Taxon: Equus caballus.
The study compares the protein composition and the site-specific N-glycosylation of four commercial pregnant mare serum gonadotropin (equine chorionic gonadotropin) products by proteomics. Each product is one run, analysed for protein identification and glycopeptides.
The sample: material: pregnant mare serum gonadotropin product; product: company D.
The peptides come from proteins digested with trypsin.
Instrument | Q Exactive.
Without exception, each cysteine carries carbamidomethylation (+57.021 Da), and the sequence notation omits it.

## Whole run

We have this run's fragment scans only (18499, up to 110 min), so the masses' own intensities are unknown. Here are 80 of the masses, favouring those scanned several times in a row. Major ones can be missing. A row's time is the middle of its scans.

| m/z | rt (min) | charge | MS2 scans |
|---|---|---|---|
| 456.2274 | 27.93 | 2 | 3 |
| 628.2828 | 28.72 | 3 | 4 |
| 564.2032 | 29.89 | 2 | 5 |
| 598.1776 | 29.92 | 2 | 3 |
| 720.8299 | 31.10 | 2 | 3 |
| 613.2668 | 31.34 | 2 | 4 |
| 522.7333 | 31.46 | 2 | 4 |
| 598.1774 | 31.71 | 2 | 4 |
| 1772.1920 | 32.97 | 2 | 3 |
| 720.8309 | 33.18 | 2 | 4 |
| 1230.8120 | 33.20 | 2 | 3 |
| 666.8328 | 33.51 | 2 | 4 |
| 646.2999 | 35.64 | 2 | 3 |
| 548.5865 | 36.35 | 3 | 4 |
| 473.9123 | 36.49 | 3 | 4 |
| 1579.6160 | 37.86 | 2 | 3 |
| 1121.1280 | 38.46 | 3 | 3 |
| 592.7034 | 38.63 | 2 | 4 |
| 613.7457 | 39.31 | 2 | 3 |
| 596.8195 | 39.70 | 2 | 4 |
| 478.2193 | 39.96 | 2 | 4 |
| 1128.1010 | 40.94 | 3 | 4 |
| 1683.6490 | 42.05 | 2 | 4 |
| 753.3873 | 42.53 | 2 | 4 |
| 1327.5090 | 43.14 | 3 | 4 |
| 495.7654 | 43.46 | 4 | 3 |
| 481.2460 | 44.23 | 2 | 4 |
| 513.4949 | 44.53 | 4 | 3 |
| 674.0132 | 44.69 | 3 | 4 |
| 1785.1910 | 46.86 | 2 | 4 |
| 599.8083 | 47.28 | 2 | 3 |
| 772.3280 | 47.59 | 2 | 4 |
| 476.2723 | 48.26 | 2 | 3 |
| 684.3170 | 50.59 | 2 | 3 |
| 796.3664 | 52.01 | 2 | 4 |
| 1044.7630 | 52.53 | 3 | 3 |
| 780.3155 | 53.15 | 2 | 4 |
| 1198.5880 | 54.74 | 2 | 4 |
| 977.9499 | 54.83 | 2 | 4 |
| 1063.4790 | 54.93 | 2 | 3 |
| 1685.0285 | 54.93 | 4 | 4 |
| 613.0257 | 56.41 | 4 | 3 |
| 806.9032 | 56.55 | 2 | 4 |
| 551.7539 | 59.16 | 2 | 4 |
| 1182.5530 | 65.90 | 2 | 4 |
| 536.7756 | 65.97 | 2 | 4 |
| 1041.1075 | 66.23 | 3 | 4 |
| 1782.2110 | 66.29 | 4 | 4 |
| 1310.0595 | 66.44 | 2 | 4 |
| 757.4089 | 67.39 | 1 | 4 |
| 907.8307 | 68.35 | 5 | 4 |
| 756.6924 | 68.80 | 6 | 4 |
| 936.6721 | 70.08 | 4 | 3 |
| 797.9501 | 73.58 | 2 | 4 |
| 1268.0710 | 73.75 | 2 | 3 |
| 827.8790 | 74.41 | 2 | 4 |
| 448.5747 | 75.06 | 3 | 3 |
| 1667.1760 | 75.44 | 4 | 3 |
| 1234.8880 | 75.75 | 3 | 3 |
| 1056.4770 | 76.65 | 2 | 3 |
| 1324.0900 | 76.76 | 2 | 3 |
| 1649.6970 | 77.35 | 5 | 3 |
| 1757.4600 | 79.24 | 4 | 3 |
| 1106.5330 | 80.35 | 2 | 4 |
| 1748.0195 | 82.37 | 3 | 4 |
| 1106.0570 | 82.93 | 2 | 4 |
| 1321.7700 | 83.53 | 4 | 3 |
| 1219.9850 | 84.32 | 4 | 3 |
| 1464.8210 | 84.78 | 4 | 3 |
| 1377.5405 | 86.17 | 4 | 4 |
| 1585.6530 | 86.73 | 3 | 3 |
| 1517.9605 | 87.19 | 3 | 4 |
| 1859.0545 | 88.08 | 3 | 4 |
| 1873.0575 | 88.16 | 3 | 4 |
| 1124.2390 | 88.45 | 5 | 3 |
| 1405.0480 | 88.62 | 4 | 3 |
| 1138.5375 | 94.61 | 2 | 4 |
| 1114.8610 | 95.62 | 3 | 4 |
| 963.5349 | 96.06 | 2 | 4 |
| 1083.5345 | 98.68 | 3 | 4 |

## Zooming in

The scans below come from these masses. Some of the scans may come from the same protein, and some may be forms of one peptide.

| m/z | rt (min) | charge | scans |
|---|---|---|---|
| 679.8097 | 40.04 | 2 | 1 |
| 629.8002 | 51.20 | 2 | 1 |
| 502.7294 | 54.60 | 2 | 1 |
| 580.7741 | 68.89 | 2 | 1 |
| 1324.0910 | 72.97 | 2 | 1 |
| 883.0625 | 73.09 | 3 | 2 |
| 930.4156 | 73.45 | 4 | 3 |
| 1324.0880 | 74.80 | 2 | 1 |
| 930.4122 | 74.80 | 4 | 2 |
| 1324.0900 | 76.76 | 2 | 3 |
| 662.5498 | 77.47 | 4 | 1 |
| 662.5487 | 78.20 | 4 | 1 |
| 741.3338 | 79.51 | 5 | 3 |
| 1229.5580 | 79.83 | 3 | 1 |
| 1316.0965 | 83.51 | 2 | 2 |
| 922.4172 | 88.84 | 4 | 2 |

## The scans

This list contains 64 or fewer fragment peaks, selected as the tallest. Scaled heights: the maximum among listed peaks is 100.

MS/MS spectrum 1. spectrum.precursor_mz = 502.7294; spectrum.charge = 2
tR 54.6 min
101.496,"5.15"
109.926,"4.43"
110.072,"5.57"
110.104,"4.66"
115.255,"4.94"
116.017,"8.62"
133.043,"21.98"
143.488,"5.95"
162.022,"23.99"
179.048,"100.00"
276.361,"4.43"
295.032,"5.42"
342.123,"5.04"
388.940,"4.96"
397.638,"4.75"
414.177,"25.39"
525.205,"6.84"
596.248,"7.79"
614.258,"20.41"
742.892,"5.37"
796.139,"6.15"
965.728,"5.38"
Ranked matches:
- EFHEAIVC 0.75
Source protein: Lipocalin/cytosolic fatty-acid binding domain-containing protein (LOC100050100, A0A9L0RPN5), if the peptide is right
Interpreted peaks:
m/z 179.048: y1
m/z 414.177: b3
m/z 614.258: b5
m/z 525.205: b4-H2O
m/z 596.248: b5-H2O
m/z 110.072: immonium H
m/z 133.043: immonium C(cam)

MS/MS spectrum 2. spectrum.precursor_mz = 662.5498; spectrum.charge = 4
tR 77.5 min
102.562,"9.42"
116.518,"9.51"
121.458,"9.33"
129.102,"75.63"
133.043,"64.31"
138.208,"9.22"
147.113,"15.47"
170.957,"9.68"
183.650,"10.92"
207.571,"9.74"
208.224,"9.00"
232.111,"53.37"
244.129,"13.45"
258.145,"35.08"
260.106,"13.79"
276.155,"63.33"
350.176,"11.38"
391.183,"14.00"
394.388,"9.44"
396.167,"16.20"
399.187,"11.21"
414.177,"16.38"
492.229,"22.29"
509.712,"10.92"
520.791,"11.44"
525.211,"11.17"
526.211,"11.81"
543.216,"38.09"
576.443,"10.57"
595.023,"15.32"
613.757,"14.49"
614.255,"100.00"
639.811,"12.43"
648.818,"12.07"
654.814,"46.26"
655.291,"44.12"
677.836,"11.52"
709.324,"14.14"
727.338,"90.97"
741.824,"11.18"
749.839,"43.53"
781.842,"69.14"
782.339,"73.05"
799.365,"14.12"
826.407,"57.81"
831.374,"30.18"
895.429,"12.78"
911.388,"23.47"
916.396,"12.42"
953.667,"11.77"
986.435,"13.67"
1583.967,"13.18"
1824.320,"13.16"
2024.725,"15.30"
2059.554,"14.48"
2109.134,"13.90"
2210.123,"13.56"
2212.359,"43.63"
Ranked matches:
- EFHEAIVCVGMDKSEIM[Oxidation]YTDEK 0.65
- EFHEAIVCVGM[Oxidation]DKSEIMYTDEK 0.35
The doubt is over which residue is modified.
Source protein: Lipocalin/cytosolic fatty-acid binding domain-containing protein (LOC100050100, A0A9L0RPN5)
Interpreted peaks (top candidate):
m/z 147.113: y1
m/z 276.155: y2
m/z 391.183: y3
m/z 492.229: y4
m/z 655.291: y5
m/z 781.842: y13 2+
m/z 831.374: y14 2+
m/z 911.388: y15 2+
m/z 414.177: b3
m/z 543.216: b4
m/z 614.255: b5
m/z 727.338: b6
m/z 826.407: b7
m/z 986.435: b8
m/z 129.102: y1-H2O
m/z 258.145: y2-H2O
m/z 396.167: b3-H2O
m/z 525.211: b4-H2O
m/z 709.324: b6-H2O
m/z 749.839: b13-H2O 2+
m/z 232.111: internal-VC-CO
m/z 244.129: internal-DK
m/z 260.106: internal-VC
m/z 133.043: immonium C(cam)
m/z 782.339: y13 2+ M+1

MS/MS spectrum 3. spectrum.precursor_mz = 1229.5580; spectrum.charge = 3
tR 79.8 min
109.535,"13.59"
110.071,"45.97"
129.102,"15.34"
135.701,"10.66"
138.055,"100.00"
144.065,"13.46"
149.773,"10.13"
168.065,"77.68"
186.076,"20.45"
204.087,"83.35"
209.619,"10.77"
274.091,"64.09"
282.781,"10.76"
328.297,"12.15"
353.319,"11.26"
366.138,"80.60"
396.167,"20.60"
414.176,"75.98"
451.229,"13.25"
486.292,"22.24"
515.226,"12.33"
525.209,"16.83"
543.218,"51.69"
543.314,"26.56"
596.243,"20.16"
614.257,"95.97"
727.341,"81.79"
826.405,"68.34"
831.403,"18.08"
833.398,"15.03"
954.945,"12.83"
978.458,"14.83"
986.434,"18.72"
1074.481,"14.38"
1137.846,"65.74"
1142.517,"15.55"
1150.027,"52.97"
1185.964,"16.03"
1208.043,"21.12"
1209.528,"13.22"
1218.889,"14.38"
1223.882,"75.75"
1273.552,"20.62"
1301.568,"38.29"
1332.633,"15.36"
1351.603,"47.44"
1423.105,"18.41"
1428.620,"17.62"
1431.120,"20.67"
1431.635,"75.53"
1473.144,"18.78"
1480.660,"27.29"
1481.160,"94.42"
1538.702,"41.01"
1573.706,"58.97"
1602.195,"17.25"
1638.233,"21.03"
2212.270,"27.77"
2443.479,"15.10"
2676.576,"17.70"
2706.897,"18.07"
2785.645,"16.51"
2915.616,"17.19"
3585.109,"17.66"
Ranked matches:
- EFHEAIVCVGMDKSEIMYTDEKQDQCGPLEK 0.90
Source protein: Lipocalin/cytosolic fatty-acid binding domain-containing protein (LOC100050100, A0A9L0RPN5)
Interpreted peaks:
m/z 486.292: y4
m/z 543.314: y5
m/z 831.403: y7
m/z 1074.481: y9
m/z 1150.027: y19 2+
m/z 1301.568: y22 2+
m/z 1431.120: y24 2+
m/z 1480.660: y25 2+
m/z 414.176: b3
m/z 543.218: b4
m/z 614.257: b5
m/z 727.341: b6
m/z 826.405: b7
m/z 986.434: b8
m/z 1142.517: b10
m/z 1273.552: b11
m/z 1428.620: b24 2+
m/z 129.102: y1-H2O
m/z 396.167: b3-H2O
m/z 525.209: b4-H2O
m/z 596.243: b5-H2O
m/z 515.226: a4
m/z 1223.882: precursor-NH3 3+
m/z 451.229: internal-HEAI
m/z 110.071: immonium H

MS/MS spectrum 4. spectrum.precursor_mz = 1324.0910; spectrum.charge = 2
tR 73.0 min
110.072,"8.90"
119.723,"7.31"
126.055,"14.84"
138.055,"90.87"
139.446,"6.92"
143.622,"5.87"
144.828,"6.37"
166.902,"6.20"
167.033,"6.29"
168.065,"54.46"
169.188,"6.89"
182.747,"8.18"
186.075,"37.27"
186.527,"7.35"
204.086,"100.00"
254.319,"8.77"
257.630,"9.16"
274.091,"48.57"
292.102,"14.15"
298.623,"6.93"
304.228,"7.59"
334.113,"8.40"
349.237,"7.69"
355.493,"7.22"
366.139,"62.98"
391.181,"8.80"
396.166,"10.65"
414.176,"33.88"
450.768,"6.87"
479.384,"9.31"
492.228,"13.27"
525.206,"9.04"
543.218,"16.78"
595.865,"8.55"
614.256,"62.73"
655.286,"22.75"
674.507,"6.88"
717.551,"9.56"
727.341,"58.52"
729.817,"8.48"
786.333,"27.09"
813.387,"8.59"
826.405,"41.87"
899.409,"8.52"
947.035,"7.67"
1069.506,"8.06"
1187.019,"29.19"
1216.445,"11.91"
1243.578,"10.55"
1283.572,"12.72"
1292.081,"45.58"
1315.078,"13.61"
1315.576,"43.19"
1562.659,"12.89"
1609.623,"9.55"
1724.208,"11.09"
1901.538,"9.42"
Relative to scan 3, this peptide measures about 1039.48 Da lighter. Shared peaks include scan 3's b3, b4, b5, b6 and b7.
Ranked matches:
- EFHEAIVCVGM[Oxidation]DKSEIMYTDEK 0.98
Source protein: Lipocalin/cytosolic fatty-acid binding domain-containing protein (LOC100050100, A0A9L0RPN5)
Interpreted peaks:
m/z 391.181: y3
m/z 492.228: y4
m/z 655.286: y5
m/z 786.333: y6
m/z 899.409: y7
m/z 1243.578: y10
m/z 1562.659: y13
m/z 414.176: b3
m/z 543.218: b4
m/z 614.256: b5
m/z 727.341: b6
m/z 826.405: b7
m/z 396.166: b3-H2O
m/z 525.206: b4-H2O
m/z 1292.081: precursor-CH4SO 2+
m/z 1315.078: precursor-H2O 2+
m/z 1315.576: precursor-NH3 2+
m/z 110.072: immonium H

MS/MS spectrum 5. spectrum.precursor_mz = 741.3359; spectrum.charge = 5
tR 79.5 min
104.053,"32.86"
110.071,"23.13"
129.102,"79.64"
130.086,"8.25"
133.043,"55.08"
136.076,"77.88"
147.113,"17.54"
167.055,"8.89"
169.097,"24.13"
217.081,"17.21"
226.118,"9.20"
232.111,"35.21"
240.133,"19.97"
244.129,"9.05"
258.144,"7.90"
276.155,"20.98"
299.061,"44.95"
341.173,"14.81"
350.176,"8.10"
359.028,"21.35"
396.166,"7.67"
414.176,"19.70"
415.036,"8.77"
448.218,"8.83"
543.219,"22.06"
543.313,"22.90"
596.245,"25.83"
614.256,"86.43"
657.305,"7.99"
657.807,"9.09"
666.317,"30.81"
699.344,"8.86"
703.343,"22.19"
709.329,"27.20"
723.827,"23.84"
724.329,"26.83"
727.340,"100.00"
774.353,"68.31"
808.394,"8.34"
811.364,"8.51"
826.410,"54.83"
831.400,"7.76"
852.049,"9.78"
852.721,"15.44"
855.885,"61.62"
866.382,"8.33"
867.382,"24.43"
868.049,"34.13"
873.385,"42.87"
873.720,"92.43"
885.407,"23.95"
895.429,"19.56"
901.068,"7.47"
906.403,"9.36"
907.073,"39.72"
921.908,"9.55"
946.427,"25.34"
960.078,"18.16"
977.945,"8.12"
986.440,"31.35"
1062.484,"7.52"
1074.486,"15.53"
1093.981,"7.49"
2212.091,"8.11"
Against scan 3, the neutral mass is about 15.99 Da heavier. Shared peaks include scan 3's b4, b5, b6, b7, b8, y5, y7 and y9.
Ranked matches:
- EFHEAIVCVGM[Oxidation]DKSEIMYTDEKQDQCGPLEK 0.50
- EFHEAIVCVGMDKSEIM[Oxidation]YTDEKQDQCGPLEK 0.45
The doubt is over which residue is modified.
Source protein: Lipocalin/cytosolic fatty-acid binding domain-containing protein (LOC100050100, A0A9L0RPN5)
Interpreted peaks (top candidate):
m/z 147.113: y1
m/z 276.155: y2
m/z 543.313: y5
m/z 703.343: y6
m/z 831.400: y7
m/z 946.427: y8
m/z 1074.486: y9
m/z 666.317: y11 2+
m/z 723.827: y12 2+
m/z 774.353: y13 2+
m/z 855.885: y14 2+
m/z 977.945: y16 2+
m/z 724.329: y18 3+
m/z 873.385: y22 3+
m/z 906.403: y23 3+
m/z 414.176: b3
m/z 543.219: b4
m/z 614.256: b5
m/z 727.340: b6
m/z 826.410: b7
m/z 986.440: b8
m/z 129.102: y1-H2O
m/z 130.086: y1-NH3
m/z 258.144: y2-H2O
m/z 657.305: y11-H2O 2+
m/z 657.807: y11-NH3 2+
m/z 396.166: b3-H2O
m/z 596.245: b5-H2O
m/z 709.329: b6-H2O
m/z 808.394: b7-H2O
m/z 699.344: a6
m/z 217.081: internal-SE
m/z 244.129: internal-DK
m/z 104.053: immonium M
m/z 110.071: immonium H
m/z 133.043: immonium C(cam)
m/z 136.076: immonium Y
m/z 873.720: y22 3+ M+1

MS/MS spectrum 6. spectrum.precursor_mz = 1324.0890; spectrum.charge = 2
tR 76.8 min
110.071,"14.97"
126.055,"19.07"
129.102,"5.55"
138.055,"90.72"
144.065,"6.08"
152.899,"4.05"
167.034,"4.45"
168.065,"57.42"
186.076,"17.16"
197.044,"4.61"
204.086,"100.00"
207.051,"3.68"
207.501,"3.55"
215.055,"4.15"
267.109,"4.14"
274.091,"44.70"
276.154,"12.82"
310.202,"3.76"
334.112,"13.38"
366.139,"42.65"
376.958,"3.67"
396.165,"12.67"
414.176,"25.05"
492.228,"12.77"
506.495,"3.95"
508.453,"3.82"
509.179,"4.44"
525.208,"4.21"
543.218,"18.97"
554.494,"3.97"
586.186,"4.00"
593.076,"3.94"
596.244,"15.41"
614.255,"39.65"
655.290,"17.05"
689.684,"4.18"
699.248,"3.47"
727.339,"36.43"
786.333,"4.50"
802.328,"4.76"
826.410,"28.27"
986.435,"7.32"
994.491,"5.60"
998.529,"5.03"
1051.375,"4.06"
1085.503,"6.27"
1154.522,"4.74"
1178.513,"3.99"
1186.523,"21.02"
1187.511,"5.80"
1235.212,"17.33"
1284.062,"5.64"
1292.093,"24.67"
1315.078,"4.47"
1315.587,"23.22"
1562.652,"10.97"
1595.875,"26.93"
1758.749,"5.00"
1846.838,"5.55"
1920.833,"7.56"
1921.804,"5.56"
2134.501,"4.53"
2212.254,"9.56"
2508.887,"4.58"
The same precursor as scan 4, but 4 min later. The peaks in common include that scan's b4, b5, b6, b7, y4, y5, y6 and y13.
Ranked matches:
- EFHEAIVCVGM[Oxidation]DKSEIMYTDEK 0.80
- EFHEAIVCVGMDKSEIM[Oxidation]YTDEK 0.20
The doubt is over which residue is modified.
Source protein: Lipocalin/cytosolic fatty-acid binding domain-containing protein (LOC100050100, A0A9L0RPN5)
Interpreted peaks (top candidate):
m/z 276.154: y2
m/z 492.228: y4
m/z 655.290: y5
m/z 786.333: y6
m/z 1562.652: y13
m/z 1920.833: y16
m/z 414.176: b3
m/z 543.218: b4
m/z 614.255: b5
m/z 727.339: b6
m/z 826.410: b7
m/z 986.435: b8
m/z 1085.503: b9
m/z 129.102: y1-H2O
m/z 396.165: b3-H2O
m/z 525.208: b4-H2O
m/z 596.244: b5-H2O
m/z 1292.093: precursor-CH4SO 2+
m/z 1315.078: precursor-H2O 2+
m/z 110.071: immonium H

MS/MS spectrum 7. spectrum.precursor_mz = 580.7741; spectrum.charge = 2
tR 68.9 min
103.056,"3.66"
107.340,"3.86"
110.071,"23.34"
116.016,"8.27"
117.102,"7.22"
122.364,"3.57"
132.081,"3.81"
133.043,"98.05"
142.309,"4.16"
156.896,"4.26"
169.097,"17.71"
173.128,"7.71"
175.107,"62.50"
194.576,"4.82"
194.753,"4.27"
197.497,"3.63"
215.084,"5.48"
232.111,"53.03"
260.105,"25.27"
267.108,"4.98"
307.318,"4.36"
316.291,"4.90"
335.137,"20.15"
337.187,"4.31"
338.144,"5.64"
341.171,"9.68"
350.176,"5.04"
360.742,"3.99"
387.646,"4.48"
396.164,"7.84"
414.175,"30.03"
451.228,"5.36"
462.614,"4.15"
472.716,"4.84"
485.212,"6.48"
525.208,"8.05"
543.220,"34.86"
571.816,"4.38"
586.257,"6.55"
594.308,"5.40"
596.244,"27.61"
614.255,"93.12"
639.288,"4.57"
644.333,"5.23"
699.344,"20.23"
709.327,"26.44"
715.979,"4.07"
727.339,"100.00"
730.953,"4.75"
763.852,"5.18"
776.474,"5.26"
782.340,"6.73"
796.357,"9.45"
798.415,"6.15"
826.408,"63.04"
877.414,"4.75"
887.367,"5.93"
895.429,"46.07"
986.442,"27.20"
Compared with scan 3, this peptide measures about 2526.12 Da lighter. Recurring here: scan 3's b3, b4, b5, b6, b7 and b8.
Ranked matches:
- EFHEAIVCVG 0.99
Source protein: Lipocalin/cytosolic fatty-acid binding domain-containing protein (LOC100050100, A0A9L0RPN5)
Interpreted peaks:
m/z 175.107: y2
m/z 335.137: y3
m/z 414.175: b3
m/z 543.220: b4
m/z 614.255: b5
m/z 727.339: b6
m/z 826.408: b7
m/z 986.442: b8
m/z 396.164: b3-H2O
m/z 525.208: b4-H2O
m/z 596.244: b5-H2O
m/z 709.327: b6-H2O
m/z 586.257: a5
m/z 699.344: a6
m/z 798.415: a7
m/z 232.111: internal-VC-CO
m/z 260.105: internal-VC
m/z 267.108: internal-HE
m/z 338.144: internal-HEA
m/z 451.228: internal-HEAI
m/z 485.212: internal-FHEA
m/z 110.071: immonium H
m/z 133.043: immonium C(cam)

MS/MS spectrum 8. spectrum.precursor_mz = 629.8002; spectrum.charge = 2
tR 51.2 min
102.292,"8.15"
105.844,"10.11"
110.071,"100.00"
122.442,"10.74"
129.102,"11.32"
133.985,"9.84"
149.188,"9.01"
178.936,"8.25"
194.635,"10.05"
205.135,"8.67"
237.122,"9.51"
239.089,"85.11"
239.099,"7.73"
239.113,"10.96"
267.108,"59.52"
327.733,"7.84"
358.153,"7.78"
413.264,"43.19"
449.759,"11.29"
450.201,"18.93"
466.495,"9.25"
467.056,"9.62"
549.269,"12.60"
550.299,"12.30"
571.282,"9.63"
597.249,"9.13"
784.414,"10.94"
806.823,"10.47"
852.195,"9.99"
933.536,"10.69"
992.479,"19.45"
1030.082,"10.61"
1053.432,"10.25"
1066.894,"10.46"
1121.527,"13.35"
Ranked matches:
- HEAIVCVGMDK 0.99
Source protein: Lipocalin/cytosolic fatty-acid binding domain-containing protein (LOC100050100, A0A9L0RPN5)
Interpreted peaks:
m/z 450.201: y4
m/z 549.269: y5
m/z 992.479: y9
m/z 1121.527: y10
m/z 267.108: b2
m/z 550.299: b5
m/z 129.102: y1-H2O
m/z 239.113: a2
m/z 110.071: immonium H

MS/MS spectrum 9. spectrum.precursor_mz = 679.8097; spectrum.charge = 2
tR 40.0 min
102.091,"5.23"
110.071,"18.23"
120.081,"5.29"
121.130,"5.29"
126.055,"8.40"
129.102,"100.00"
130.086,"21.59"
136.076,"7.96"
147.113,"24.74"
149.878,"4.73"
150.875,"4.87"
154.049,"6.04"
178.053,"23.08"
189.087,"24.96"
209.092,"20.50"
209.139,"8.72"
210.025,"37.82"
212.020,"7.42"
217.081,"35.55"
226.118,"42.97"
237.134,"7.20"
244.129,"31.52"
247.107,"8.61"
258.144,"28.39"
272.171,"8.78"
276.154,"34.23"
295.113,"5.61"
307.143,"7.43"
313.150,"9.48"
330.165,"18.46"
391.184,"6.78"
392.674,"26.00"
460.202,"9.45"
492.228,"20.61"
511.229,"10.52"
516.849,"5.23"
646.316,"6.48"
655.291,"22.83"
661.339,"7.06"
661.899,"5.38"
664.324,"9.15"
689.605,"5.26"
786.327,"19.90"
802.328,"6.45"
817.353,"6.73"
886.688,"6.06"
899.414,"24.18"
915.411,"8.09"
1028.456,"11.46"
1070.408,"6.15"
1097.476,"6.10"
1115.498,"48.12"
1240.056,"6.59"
Relative to scan 4, the neutral mass is about 1288.56 Da lighter. Recurring here: scan 4's y3, y4, y5, y6 and y7.
Ranked matches:
- DKSEIMYTDEK 0.99
Source protein: Lipocalin/cytosolic fatty-acid binding domain-containing protein (LOC100050100, A0A9L0RPN5)
Interpreted peaks:
m/z 147.113: y1
m/z 276.154: y2
m/z 391.184: y3
m/z 492.228: y4
m/z 655.291: y5
m/z 786.327: y6
m/z 899.414: y7
m/z 1028.456: y8
m/z 1115.498: y9
m/z 244.129: b2
m/z 460.202: b4
m/z 129.102: y1-H2O
m/z 130.086: y1-NH3
m/z 258.144: y2-H2O
m/z 1097.476: y9-H2O
m/z 226.118: b2-H2O
m/z 313.150: b3-H2O
m/z 189.087: internal-SE-CO
m/z 217.081: internal-SE
m/z 330.165: internal-SEI
m/z 136.076: immonium Y

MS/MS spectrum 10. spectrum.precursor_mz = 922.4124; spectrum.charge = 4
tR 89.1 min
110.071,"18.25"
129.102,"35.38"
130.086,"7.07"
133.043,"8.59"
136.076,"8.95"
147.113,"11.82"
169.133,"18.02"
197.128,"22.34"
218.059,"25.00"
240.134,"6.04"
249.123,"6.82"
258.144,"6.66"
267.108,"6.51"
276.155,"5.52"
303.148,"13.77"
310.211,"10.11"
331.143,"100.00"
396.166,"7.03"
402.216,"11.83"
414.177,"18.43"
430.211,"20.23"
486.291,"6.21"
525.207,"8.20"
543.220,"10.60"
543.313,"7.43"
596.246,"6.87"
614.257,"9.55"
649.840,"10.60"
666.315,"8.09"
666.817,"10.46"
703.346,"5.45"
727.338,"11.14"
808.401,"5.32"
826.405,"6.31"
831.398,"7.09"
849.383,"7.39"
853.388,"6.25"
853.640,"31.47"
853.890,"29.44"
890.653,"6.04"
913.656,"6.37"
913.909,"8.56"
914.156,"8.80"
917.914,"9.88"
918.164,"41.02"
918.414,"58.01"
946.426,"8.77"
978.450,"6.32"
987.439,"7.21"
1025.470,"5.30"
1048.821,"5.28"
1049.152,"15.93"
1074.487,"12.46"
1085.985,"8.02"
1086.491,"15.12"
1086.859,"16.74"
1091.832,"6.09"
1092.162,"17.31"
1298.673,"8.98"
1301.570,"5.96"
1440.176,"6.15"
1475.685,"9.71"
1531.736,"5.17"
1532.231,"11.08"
The same neutral mass as scan 3, at another charge, but 9 min later. The peaks in common include that scan's b5, b6, b7, y4, y5, y7, y9 and y22 2+.
Ranked matches:
- EFHEAIVCVGMDKSEIMYTDEKQDQCGPLEK 0.90
Source protein: Lipocalin/cytosolic fatty-acid binding domain-containing protein (LOC100050100, A0A9L0RPN5)
Interpreted peaks:
m/z 147.113: y1
m/z 276.155: y2
m/z 486.291: y4
m/z 543.313: y5
m/z 703.346: y6
m/z 831.398: y7
m/z 946.426: y8
m/z 1074.487: y9
m/z 666.315: y11 2+
m/z 1085.985: y18 2+
m/z 1301.570: y22 2+
m/z 987.439: y25 3+
m/z 1048.821: y27 3+
m/z 1091.832: y28 3+
m/z 853.388: y29 4+
m/z 414.177: b3
m/z 543.220: b4
m/z 614.257: b5
m/z 727.338: b6
m/z 826.405: b7
m/z 129.102: y1-H2O
m/z 130.086: y1-NH3
m/z 258.144: y2-H2O
m/z 396.166: b3-H2O
m/z 525.207: b4-H2O
m/z 596.246: b5-H2O
m/z 808.401: b7-H2O
m/z 249.123: a2
m/z 917.914: precursor-H2O 4+
m/z 918.164: precursor-NH3 4+
m/z 110.071: immonium H
m/z 133.043: immonium C(cam)
m/z 136.076: immonium Y
m/z 666.817: y11 2+ M+1
m/z 918.414: precursor-NH3 4+ M+1
m/z 1049.152: y27 3+ M+1
m/z 1086.491: y18 2+ M+1
m/z 1092.162: y28 3+ M+1

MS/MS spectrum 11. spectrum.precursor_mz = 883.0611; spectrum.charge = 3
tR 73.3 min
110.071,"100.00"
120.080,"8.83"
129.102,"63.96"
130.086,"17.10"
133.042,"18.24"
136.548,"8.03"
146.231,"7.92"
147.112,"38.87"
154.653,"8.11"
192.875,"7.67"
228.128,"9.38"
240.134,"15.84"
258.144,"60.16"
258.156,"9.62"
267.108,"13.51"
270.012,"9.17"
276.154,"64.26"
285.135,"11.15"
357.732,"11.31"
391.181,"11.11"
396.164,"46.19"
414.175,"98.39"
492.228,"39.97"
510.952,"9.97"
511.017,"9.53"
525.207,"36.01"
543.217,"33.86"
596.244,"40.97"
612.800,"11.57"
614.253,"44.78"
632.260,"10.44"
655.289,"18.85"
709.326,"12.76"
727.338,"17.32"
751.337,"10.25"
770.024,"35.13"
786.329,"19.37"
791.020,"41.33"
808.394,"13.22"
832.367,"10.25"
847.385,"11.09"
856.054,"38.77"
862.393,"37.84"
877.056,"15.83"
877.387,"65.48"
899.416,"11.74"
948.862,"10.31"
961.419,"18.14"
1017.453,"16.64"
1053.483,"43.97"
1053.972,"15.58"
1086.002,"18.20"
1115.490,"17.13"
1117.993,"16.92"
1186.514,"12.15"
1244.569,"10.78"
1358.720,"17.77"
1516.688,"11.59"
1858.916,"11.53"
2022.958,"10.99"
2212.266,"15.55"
The same neutral mass as scan 4, at another charge and at about the same time. Shared peaks include that scan's b4, b5, b6, y3, y4, y5, y6 and y7.
Ranked matches:
- EFHEAIVCVGM[Oxidation]DKSEIMYTDEK 0.99
Source protein: Lipocalin/cytosolic fatty-acid binding domain-containing protein (LOC100050100, A0A9L0RPN5)
Interpreted peaks:
m/z 147.112: y1
m/z 276.154: y2
m/z 391.181: y3
m/z 492.228: y4
m/z 655.289: y5
m/z 786.329: y6
m/z 899.416: y7
m/z 1115.490: y9
m/z 1017.453: y17 2+
m/z 791.020: y20 3+
m/z 414.175: b3
m/z 543.217: b4
m/z 614.253: b5
m/z 727.338: b6
m/z 1186.514: b20 2+
m/z 129.102: y1-H2O
m/z 130.086: y1-NH3
m/z 258.144: y2-H2O
m/z 396.164: b3-H2O
m/z 525.207: b4-H2O
m/z 596.244: b5-H2O
m/z 709.326: b6-H2O
m/z 808.394: b7-H2O
m/z 877.056: precursor-H2O 3+
m/z 877.387: precursor-NH3 3+
m/z 267.108: internal-HE
m/z 285.135: internal-FH
m/z 110.071: immonium H
m/z 120.080: immonium F
m/z 133.042: immonium C(cam)

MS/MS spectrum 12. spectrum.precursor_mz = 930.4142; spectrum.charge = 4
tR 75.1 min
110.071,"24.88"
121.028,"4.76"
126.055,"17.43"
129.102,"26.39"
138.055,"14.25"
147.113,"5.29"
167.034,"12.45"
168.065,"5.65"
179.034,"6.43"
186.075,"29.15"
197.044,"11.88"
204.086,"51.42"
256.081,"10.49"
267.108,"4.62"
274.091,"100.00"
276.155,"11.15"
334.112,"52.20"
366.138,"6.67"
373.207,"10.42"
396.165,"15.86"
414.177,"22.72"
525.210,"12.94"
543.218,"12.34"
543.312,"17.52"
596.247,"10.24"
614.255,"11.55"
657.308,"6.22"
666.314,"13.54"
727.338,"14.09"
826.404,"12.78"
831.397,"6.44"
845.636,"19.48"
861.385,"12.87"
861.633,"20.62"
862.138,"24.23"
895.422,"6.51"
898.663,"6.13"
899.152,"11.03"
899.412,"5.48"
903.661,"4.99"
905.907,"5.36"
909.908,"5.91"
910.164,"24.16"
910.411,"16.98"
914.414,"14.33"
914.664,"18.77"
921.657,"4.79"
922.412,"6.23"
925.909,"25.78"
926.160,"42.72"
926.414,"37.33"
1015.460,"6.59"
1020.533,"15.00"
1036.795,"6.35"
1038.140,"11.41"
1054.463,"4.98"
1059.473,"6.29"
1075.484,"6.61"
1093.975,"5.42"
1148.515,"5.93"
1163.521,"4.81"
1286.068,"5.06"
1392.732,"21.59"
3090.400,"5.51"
Relative to scan 3, the neutral mass is about 31.98 Da heavier. The peaks in common include that scan's b3, b4, b5, b6, b7, y5 and y7.
Ranked matches:
- EFHEAIVCVGM[Oxidation]DKSEIM[Oxidation]YTDEKQDQCGPLEK 0.90
Source protein: Lipocalin/cytosolic fatty-acid binding domain-containing protein (LOC100050100, A0A9L0RPN5)
Interpreted peaks:
m/z 147.113: y1
m/z 276.155: y2
m/z 543.312: y5
m/z 831.397: y7
m/z 666.314: y11 2+
m/z 1093.975: y18 2+
m/z 1059.473: y27 3+
m/z 861.385: y29 4+
m/z 414.177: b3
m/z 543.218: b4
m/z 614.255: b5
m/z 727.338: b6
m/z 826.404: b7
m/z 129.102: y1-H2O
m/z 657.308: y11-H2O 2+
m/z 396.165: b3-H2O
m/z 525.210: b4-H2O
m/z 596.247: b5-H2O
m/z 922.412: b16-H2O 2+
m/z 914.414: precursor-CH4SO 4+
m/z 925.909: precursor-H2O 4+
m/z 926.160: precursor-NH3 4+
m/z 110.071: immonium H
m/z 861.633: y29 4+ M+1
m/z 914.664: precursor-CH4SO 4+ M+1
m/z 926.414: precursor-NH3 4+ M+1

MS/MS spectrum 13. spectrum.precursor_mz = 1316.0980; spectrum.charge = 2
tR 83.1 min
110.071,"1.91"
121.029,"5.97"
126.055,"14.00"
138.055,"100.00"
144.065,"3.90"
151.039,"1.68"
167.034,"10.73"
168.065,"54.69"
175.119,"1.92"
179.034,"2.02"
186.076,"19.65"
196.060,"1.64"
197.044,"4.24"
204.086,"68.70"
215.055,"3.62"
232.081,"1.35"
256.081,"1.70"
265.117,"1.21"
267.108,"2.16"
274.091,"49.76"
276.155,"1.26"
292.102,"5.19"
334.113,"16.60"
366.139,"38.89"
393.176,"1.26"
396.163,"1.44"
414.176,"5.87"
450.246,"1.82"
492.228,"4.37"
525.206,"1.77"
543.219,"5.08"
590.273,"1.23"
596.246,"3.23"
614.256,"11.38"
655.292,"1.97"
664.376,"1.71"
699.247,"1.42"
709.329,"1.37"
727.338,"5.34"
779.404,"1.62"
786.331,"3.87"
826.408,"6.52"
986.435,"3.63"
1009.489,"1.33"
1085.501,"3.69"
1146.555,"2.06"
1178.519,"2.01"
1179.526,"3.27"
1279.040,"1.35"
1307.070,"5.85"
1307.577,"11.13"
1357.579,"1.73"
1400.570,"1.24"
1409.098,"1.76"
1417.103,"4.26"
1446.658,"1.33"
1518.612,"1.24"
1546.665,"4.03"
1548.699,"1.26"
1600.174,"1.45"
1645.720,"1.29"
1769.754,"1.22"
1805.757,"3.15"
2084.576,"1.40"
Against scan 11, the neutral mass is about 15.98 Da lighter. Shared peaks include scan 11's b3, b4, b5, b6, y2, y4, y5 and y6. Moved by the same mass, divided by the ion's charge: that scan's b20 2+ to 1178.519.
Ranked matches:
- EFHEAIVCVGMDKSEIMYTDEK 0.99
Source protein: Lipocalin/cytosolic fatty-acid binding domain-containing protein (LOC100050100, A0A9L0RPN5)
Interpreted peaks:
m/z 276.155: y2
m/z 492.228: y4
m/z 655.292: y5
m/z 786.331: y6
m/z 1546.665: y13
m/z 1645.720: y14
m/z 1805.757: y15
m/z 414.176: b3
m/z 543.219: b4
m/z 614.256: b5
m/z 727.338: b6
m/z 826.408: b7
m/z 986.435: b8
m/z 1085.501: b9
m/z 1178.519: b20 2+
m/z 396.163: b3-H2O
m/z 525.206: b4-H2O
m/z 596.246: b5-H2O
m/z 709.329: b6-H2O
m/z 1307.070: precursor-H2O 2+
m/z 1307.577: precursor-NH3 2+
m/z 110.071: immonium H

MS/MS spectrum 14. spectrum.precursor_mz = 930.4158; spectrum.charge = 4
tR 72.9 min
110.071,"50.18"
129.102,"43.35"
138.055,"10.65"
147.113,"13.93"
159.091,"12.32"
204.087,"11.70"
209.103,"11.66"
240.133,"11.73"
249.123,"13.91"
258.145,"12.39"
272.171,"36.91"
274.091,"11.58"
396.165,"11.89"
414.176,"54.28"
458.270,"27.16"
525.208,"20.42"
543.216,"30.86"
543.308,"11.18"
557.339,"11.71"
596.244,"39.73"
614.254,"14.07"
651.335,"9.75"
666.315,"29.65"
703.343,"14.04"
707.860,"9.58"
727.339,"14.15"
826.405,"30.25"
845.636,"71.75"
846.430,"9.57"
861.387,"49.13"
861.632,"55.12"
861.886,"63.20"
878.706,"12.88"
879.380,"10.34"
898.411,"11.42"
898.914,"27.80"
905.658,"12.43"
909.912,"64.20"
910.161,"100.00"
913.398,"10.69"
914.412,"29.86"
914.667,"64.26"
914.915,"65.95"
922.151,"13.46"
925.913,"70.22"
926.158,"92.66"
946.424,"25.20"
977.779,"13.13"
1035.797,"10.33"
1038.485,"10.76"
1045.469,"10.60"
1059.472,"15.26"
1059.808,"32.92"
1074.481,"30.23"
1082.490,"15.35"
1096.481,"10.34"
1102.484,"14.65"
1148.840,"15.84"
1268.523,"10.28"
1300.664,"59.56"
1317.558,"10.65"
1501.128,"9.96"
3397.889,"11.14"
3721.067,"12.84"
Same precursor as scan 12, but 2 min earlier. Recurring here: scan 12's b5, b6, b7, y1, y5, y11 2+, y27 3+ and y29 4+.
Ranked matches:
- EFHEAIVCVGM[Oxidation]DKSEIM[Oxidation]YTDEKQDQCGPLEK 0.90
Source protein: Lipocalin/cytosolic fatty-acid binding domain-containing protein (LOC100050100, A0A9L0RPN5)
Interpreted peaks:
m/z 147.113: y1
m/z 543.308: y5
m/z 703.343: y6
m/z 946.424: y8
m/z 1074.481: y9
m/z 666.315: y11 2+
m/z 1317.558: y22 2+
m/z 878.706: y22 3+
m/z 1035.797: y26 3+
m/z 1059.472: y27 3+
m/z 1102.484: y28 3+
m/z 861.387: y29 4+
m/z 414.176: b3
m/z 543.216: b4
m/z 614.254: b5
m/z 727.339: b6
m/z 826.405: b7
m/z 129.102: y1-H2O
m/z 258.145: y2-H2O
m/z 396.165: b3-H2O
m/z 525.208: b4-H2O
m/z 596.244: b5-H2O
m/z 249.123: a2
m/z 914.412: precursor-CH4SO 4+
m/z 925.913: precursor-H2O 4+
m/z 926.158: precursor-NH3 4+
m/z 110.071: immonium H
m/z 861.632: y29 4+ M+1
m/z 861.886: y29 4+ M+2
m/z 914.667: precursor-CH4SO 4+ M+1
m/z 914.915: precursor-CH4SO 4+ M+2
m/z 1059.808: y27 3+ M+1

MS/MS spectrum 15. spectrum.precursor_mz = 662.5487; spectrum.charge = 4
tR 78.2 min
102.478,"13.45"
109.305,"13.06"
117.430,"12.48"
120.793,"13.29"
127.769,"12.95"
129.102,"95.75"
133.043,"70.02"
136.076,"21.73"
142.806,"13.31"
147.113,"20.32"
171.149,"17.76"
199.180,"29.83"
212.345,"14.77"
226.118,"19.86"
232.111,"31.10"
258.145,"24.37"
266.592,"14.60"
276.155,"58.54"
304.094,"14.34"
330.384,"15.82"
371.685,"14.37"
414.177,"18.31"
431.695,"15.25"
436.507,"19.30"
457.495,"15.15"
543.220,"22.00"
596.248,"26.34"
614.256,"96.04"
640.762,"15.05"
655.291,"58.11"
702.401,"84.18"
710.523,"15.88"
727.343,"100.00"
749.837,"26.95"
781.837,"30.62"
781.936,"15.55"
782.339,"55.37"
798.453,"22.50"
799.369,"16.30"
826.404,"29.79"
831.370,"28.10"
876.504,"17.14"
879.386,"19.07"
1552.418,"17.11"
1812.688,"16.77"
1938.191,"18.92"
Same neutral mass as scan 4, in a different charge state, but 5 min later. A modification may sit on another residue here, which would move the fragments between the two sites. The peaks in common include that scan's b3, b4, b5, b6, b7 and y5.
Ranked matches:
- EFHEAIVCVGMDKSEIM[Oxidation]YTDEK 0.55
- EFHEAIVCVGM[Oxidation]DKSEIMYTDEK 0.30
The doubt is over which residue is modified.
Source protein: Lipocalin/cytosolic fatty-acid binding domain-containing protein (LOC100050100, A0A9L0RPN5)
Interpreted peaks (top candidate):
m/z 147.113: y1
m/z 276.155: y2
m/z 655.291: y5
m/z 781.837: y13 2+
m/z 831.370: y14 2+
m/z 414.177: b3
m/z 543.220: b4
m/z 614.256: b5
m/z 727.343: b6
m/z 826.404: b7
m/z 129.102: y1-H2O
m/z 258.145: y2-H2O
m/z 799.369: y14-CH4SO 2+
m/z 596.248: b5-H2O
m/z 749.837: b13-H2O 2+
m/z 304.094: internal-GMD
m/z 133.043: immonium C(cam)
m/z 136.076: immonium Y
m/z 782.339: y13 2+ M+1

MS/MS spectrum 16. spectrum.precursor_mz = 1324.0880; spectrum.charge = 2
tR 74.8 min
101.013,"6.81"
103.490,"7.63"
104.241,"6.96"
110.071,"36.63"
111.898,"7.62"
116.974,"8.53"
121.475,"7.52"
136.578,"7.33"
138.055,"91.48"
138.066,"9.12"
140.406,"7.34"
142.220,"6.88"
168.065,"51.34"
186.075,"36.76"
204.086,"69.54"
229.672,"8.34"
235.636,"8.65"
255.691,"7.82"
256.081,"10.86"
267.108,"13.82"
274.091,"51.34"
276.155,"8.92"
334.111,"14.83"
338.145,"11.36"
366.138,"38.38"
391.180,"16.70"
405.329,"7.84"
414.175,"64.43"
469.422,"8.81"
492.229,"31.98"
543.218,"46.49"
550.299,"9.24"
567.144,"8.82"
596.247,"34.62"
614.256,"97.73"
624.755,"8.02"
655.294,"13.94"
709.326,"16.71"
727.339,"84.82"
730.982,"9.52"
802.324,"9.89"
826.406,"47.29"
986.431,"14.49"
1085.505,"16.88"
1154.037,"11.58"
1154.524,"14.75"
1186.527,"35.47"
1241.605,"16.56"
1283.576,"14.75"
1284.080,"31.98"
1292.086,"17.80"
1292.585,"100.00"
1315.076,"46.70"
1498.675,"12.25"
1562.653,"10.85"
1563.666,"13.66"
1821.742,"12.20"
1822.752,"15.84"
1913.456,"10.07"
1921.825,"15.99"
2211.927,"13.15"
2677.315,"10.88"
Same neutral mass as scan 11, at another charge. A modification may sit on another residue here, which would move the fragments between the two sites. The peaks in common include that scan's b4, b5, b6, b20 2+, y2, y3, y4 and y5.
Ranked matches:
- EFHEAIVCVGMDKSEIM[Oxidation]YTDEK 0.95
Source protein: Lipocalin/cytosolic fatty-acid binding domain-containing protein (LOC100050100, A0A9L0RPN5)
Interpreted peaks:
m/z 276.155: y2
m/z 391.180: y3
m/z 492.229: y4
m/z 655.294: y5
m/z 802.324: y6
m/z 1562.653: y13
m/z 1821.742: y15
m/z 414.175: b3
m/z 543.218: b4
m/z 614.256: b5
m/z 727.339: b6
m/z 826.406: b7
m/z 986.431: b8
m/z 1085.505: b9
m/z 1186.527: b20 2+
m/z 596.247: b5-H2O
m/z 709.326: b6-H2O
m/z 1498.675: b13-H2O
m/z 1292.086: precursor-CH4SO 2+
m/z 1315.076: precursor-H2O 2+
m/z 267.108: internal-HE
m/z 338.145: internal-HEA
m/z 110.071: immonium H
m/z 1563.666: y13 M+1
m/z 1822.752: y15 M+1

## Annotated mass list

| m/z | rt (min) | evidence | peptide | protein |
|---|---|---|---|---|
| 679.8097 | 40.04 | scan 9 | DKSEIMYTDEK | Lipocalin/cytosolic fatty-acid binding domain-containing protein (A0A9L0RPN5) |
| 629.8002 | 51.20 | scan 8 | HEAIVCVGMDK | Lipocalin/cytosolic fatty-acid binding domain-containing protein (A0A9L0RPN5) |
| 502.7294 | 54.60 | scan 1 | EFHEAIVC (uncertain) | Lipocalin/cytosolic fatty-acid binding domain-containing protein (A0A9L0RPN5), if the peptide is right |
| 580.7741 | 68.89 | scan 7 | EFHEAIVCVG | Lipocalin/cytosolic fatty-acid binding domain-containing protein (A0A9L0RPN5) |
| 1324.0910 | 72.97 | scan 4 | EFHEAIVCVGM[Oxidation]DKSEIMYTDEK | Lipocalin/cytosolic fatty-acid binding domain-containing protein (A0A9L0RPN5) |
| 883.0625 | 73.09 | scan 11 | EFHEAIVCVGM[Oxidation]DKSEIMYTDEK | Lipocalin/cytosolic fatty-acid binding domain-containing protein (A0A9L0RPN5) |
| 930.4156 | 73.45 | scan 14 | EFHEAIVCVGM[Oxidation]DKSEIM[Oxidation]YTDEKQDQCGPLEK | Lipocalin/cytosolic fatty-acid binding domain-containing protein (A0A9L0RPN5) |
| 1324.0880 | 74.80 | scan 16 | EFHEAIVCVGMDKSEIM[Oxidation]YTDEK | Lipocalin/cytosolic fatty-acid binding domain-containing protein (A0A9L0RPN5) |
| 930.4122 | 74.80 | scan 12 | EFHEAIVCVGM[Oxidation]DKSEIM[Oxidation]YTDEKQDQCGPLEK | Lipocalin/cytosolic fatty-acid binding domain-containing protein (A0A9L0RPN5) |
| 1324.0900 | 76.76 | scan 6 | EFHEAIVCVGM[Oxidation]DKSEIMYTDEK (site uncertain) | Lipocalin/cytosolic fatty-acid binding domain-containing protein (A0A9L0RPN5) |
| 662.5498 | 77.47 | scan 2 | EFHEAIVCVGMDKSEIM[Oxidation]YTDEK (site uncertain) | Lipocalin/cytosolic fatty-acid binding domain-containing protein (A0A9L0RPN5) |
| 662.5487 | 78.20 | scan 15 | EFHEAIVCVGMDKSEIM[Oxidation]YTDEK (site uncertain) | Lipocalin/cytosolic fatty-acid binding domain-containing protein (A0A9L0RPN5) |
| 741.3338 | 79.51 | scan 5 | EFHEAIVCVGM[Oxidation]DKSEIMYTDEKQDQCGPLEK (site uncertain) | Lipocalin/cytosolic fatty-acid binding domain-containing protein (A0A9L0RPN5) |
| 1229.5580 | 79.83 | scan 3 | EFHEAIVCVGMDKSEIMYTDEKQDQCGPLEK | Lipocalin/cytosolic fatty-acid binding domain-containing protein (A0A9L0RPN5) |
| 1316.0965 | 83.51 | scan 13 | EFHEAIVCVGMDKSEIMYTDEK | Lipocalin/cytosolic fatty-acid binding domain-containing protein (A0A9L0RPN5) |
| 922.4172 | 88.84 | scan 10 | EFHEAIVCVGMDKSEIMYTDEKQDQCGPLEK | Lipocalin/cytosolic fatty-acid binding domain-containing protein (A0A9L0RPN5) |

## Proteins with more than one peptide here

- Scans 2, 3, 4, 5, 6, 7, 8, 9, 10, 11, 12, 13, 14, 15 and 16: 5 peptides of Lipocalin/cytosolic fatty-acid binding domain-containing protein (LOC100050100, A0A9L0RPN5). These scans cover residues 158-188 of its 201 residues. Scan 1 may belong here too.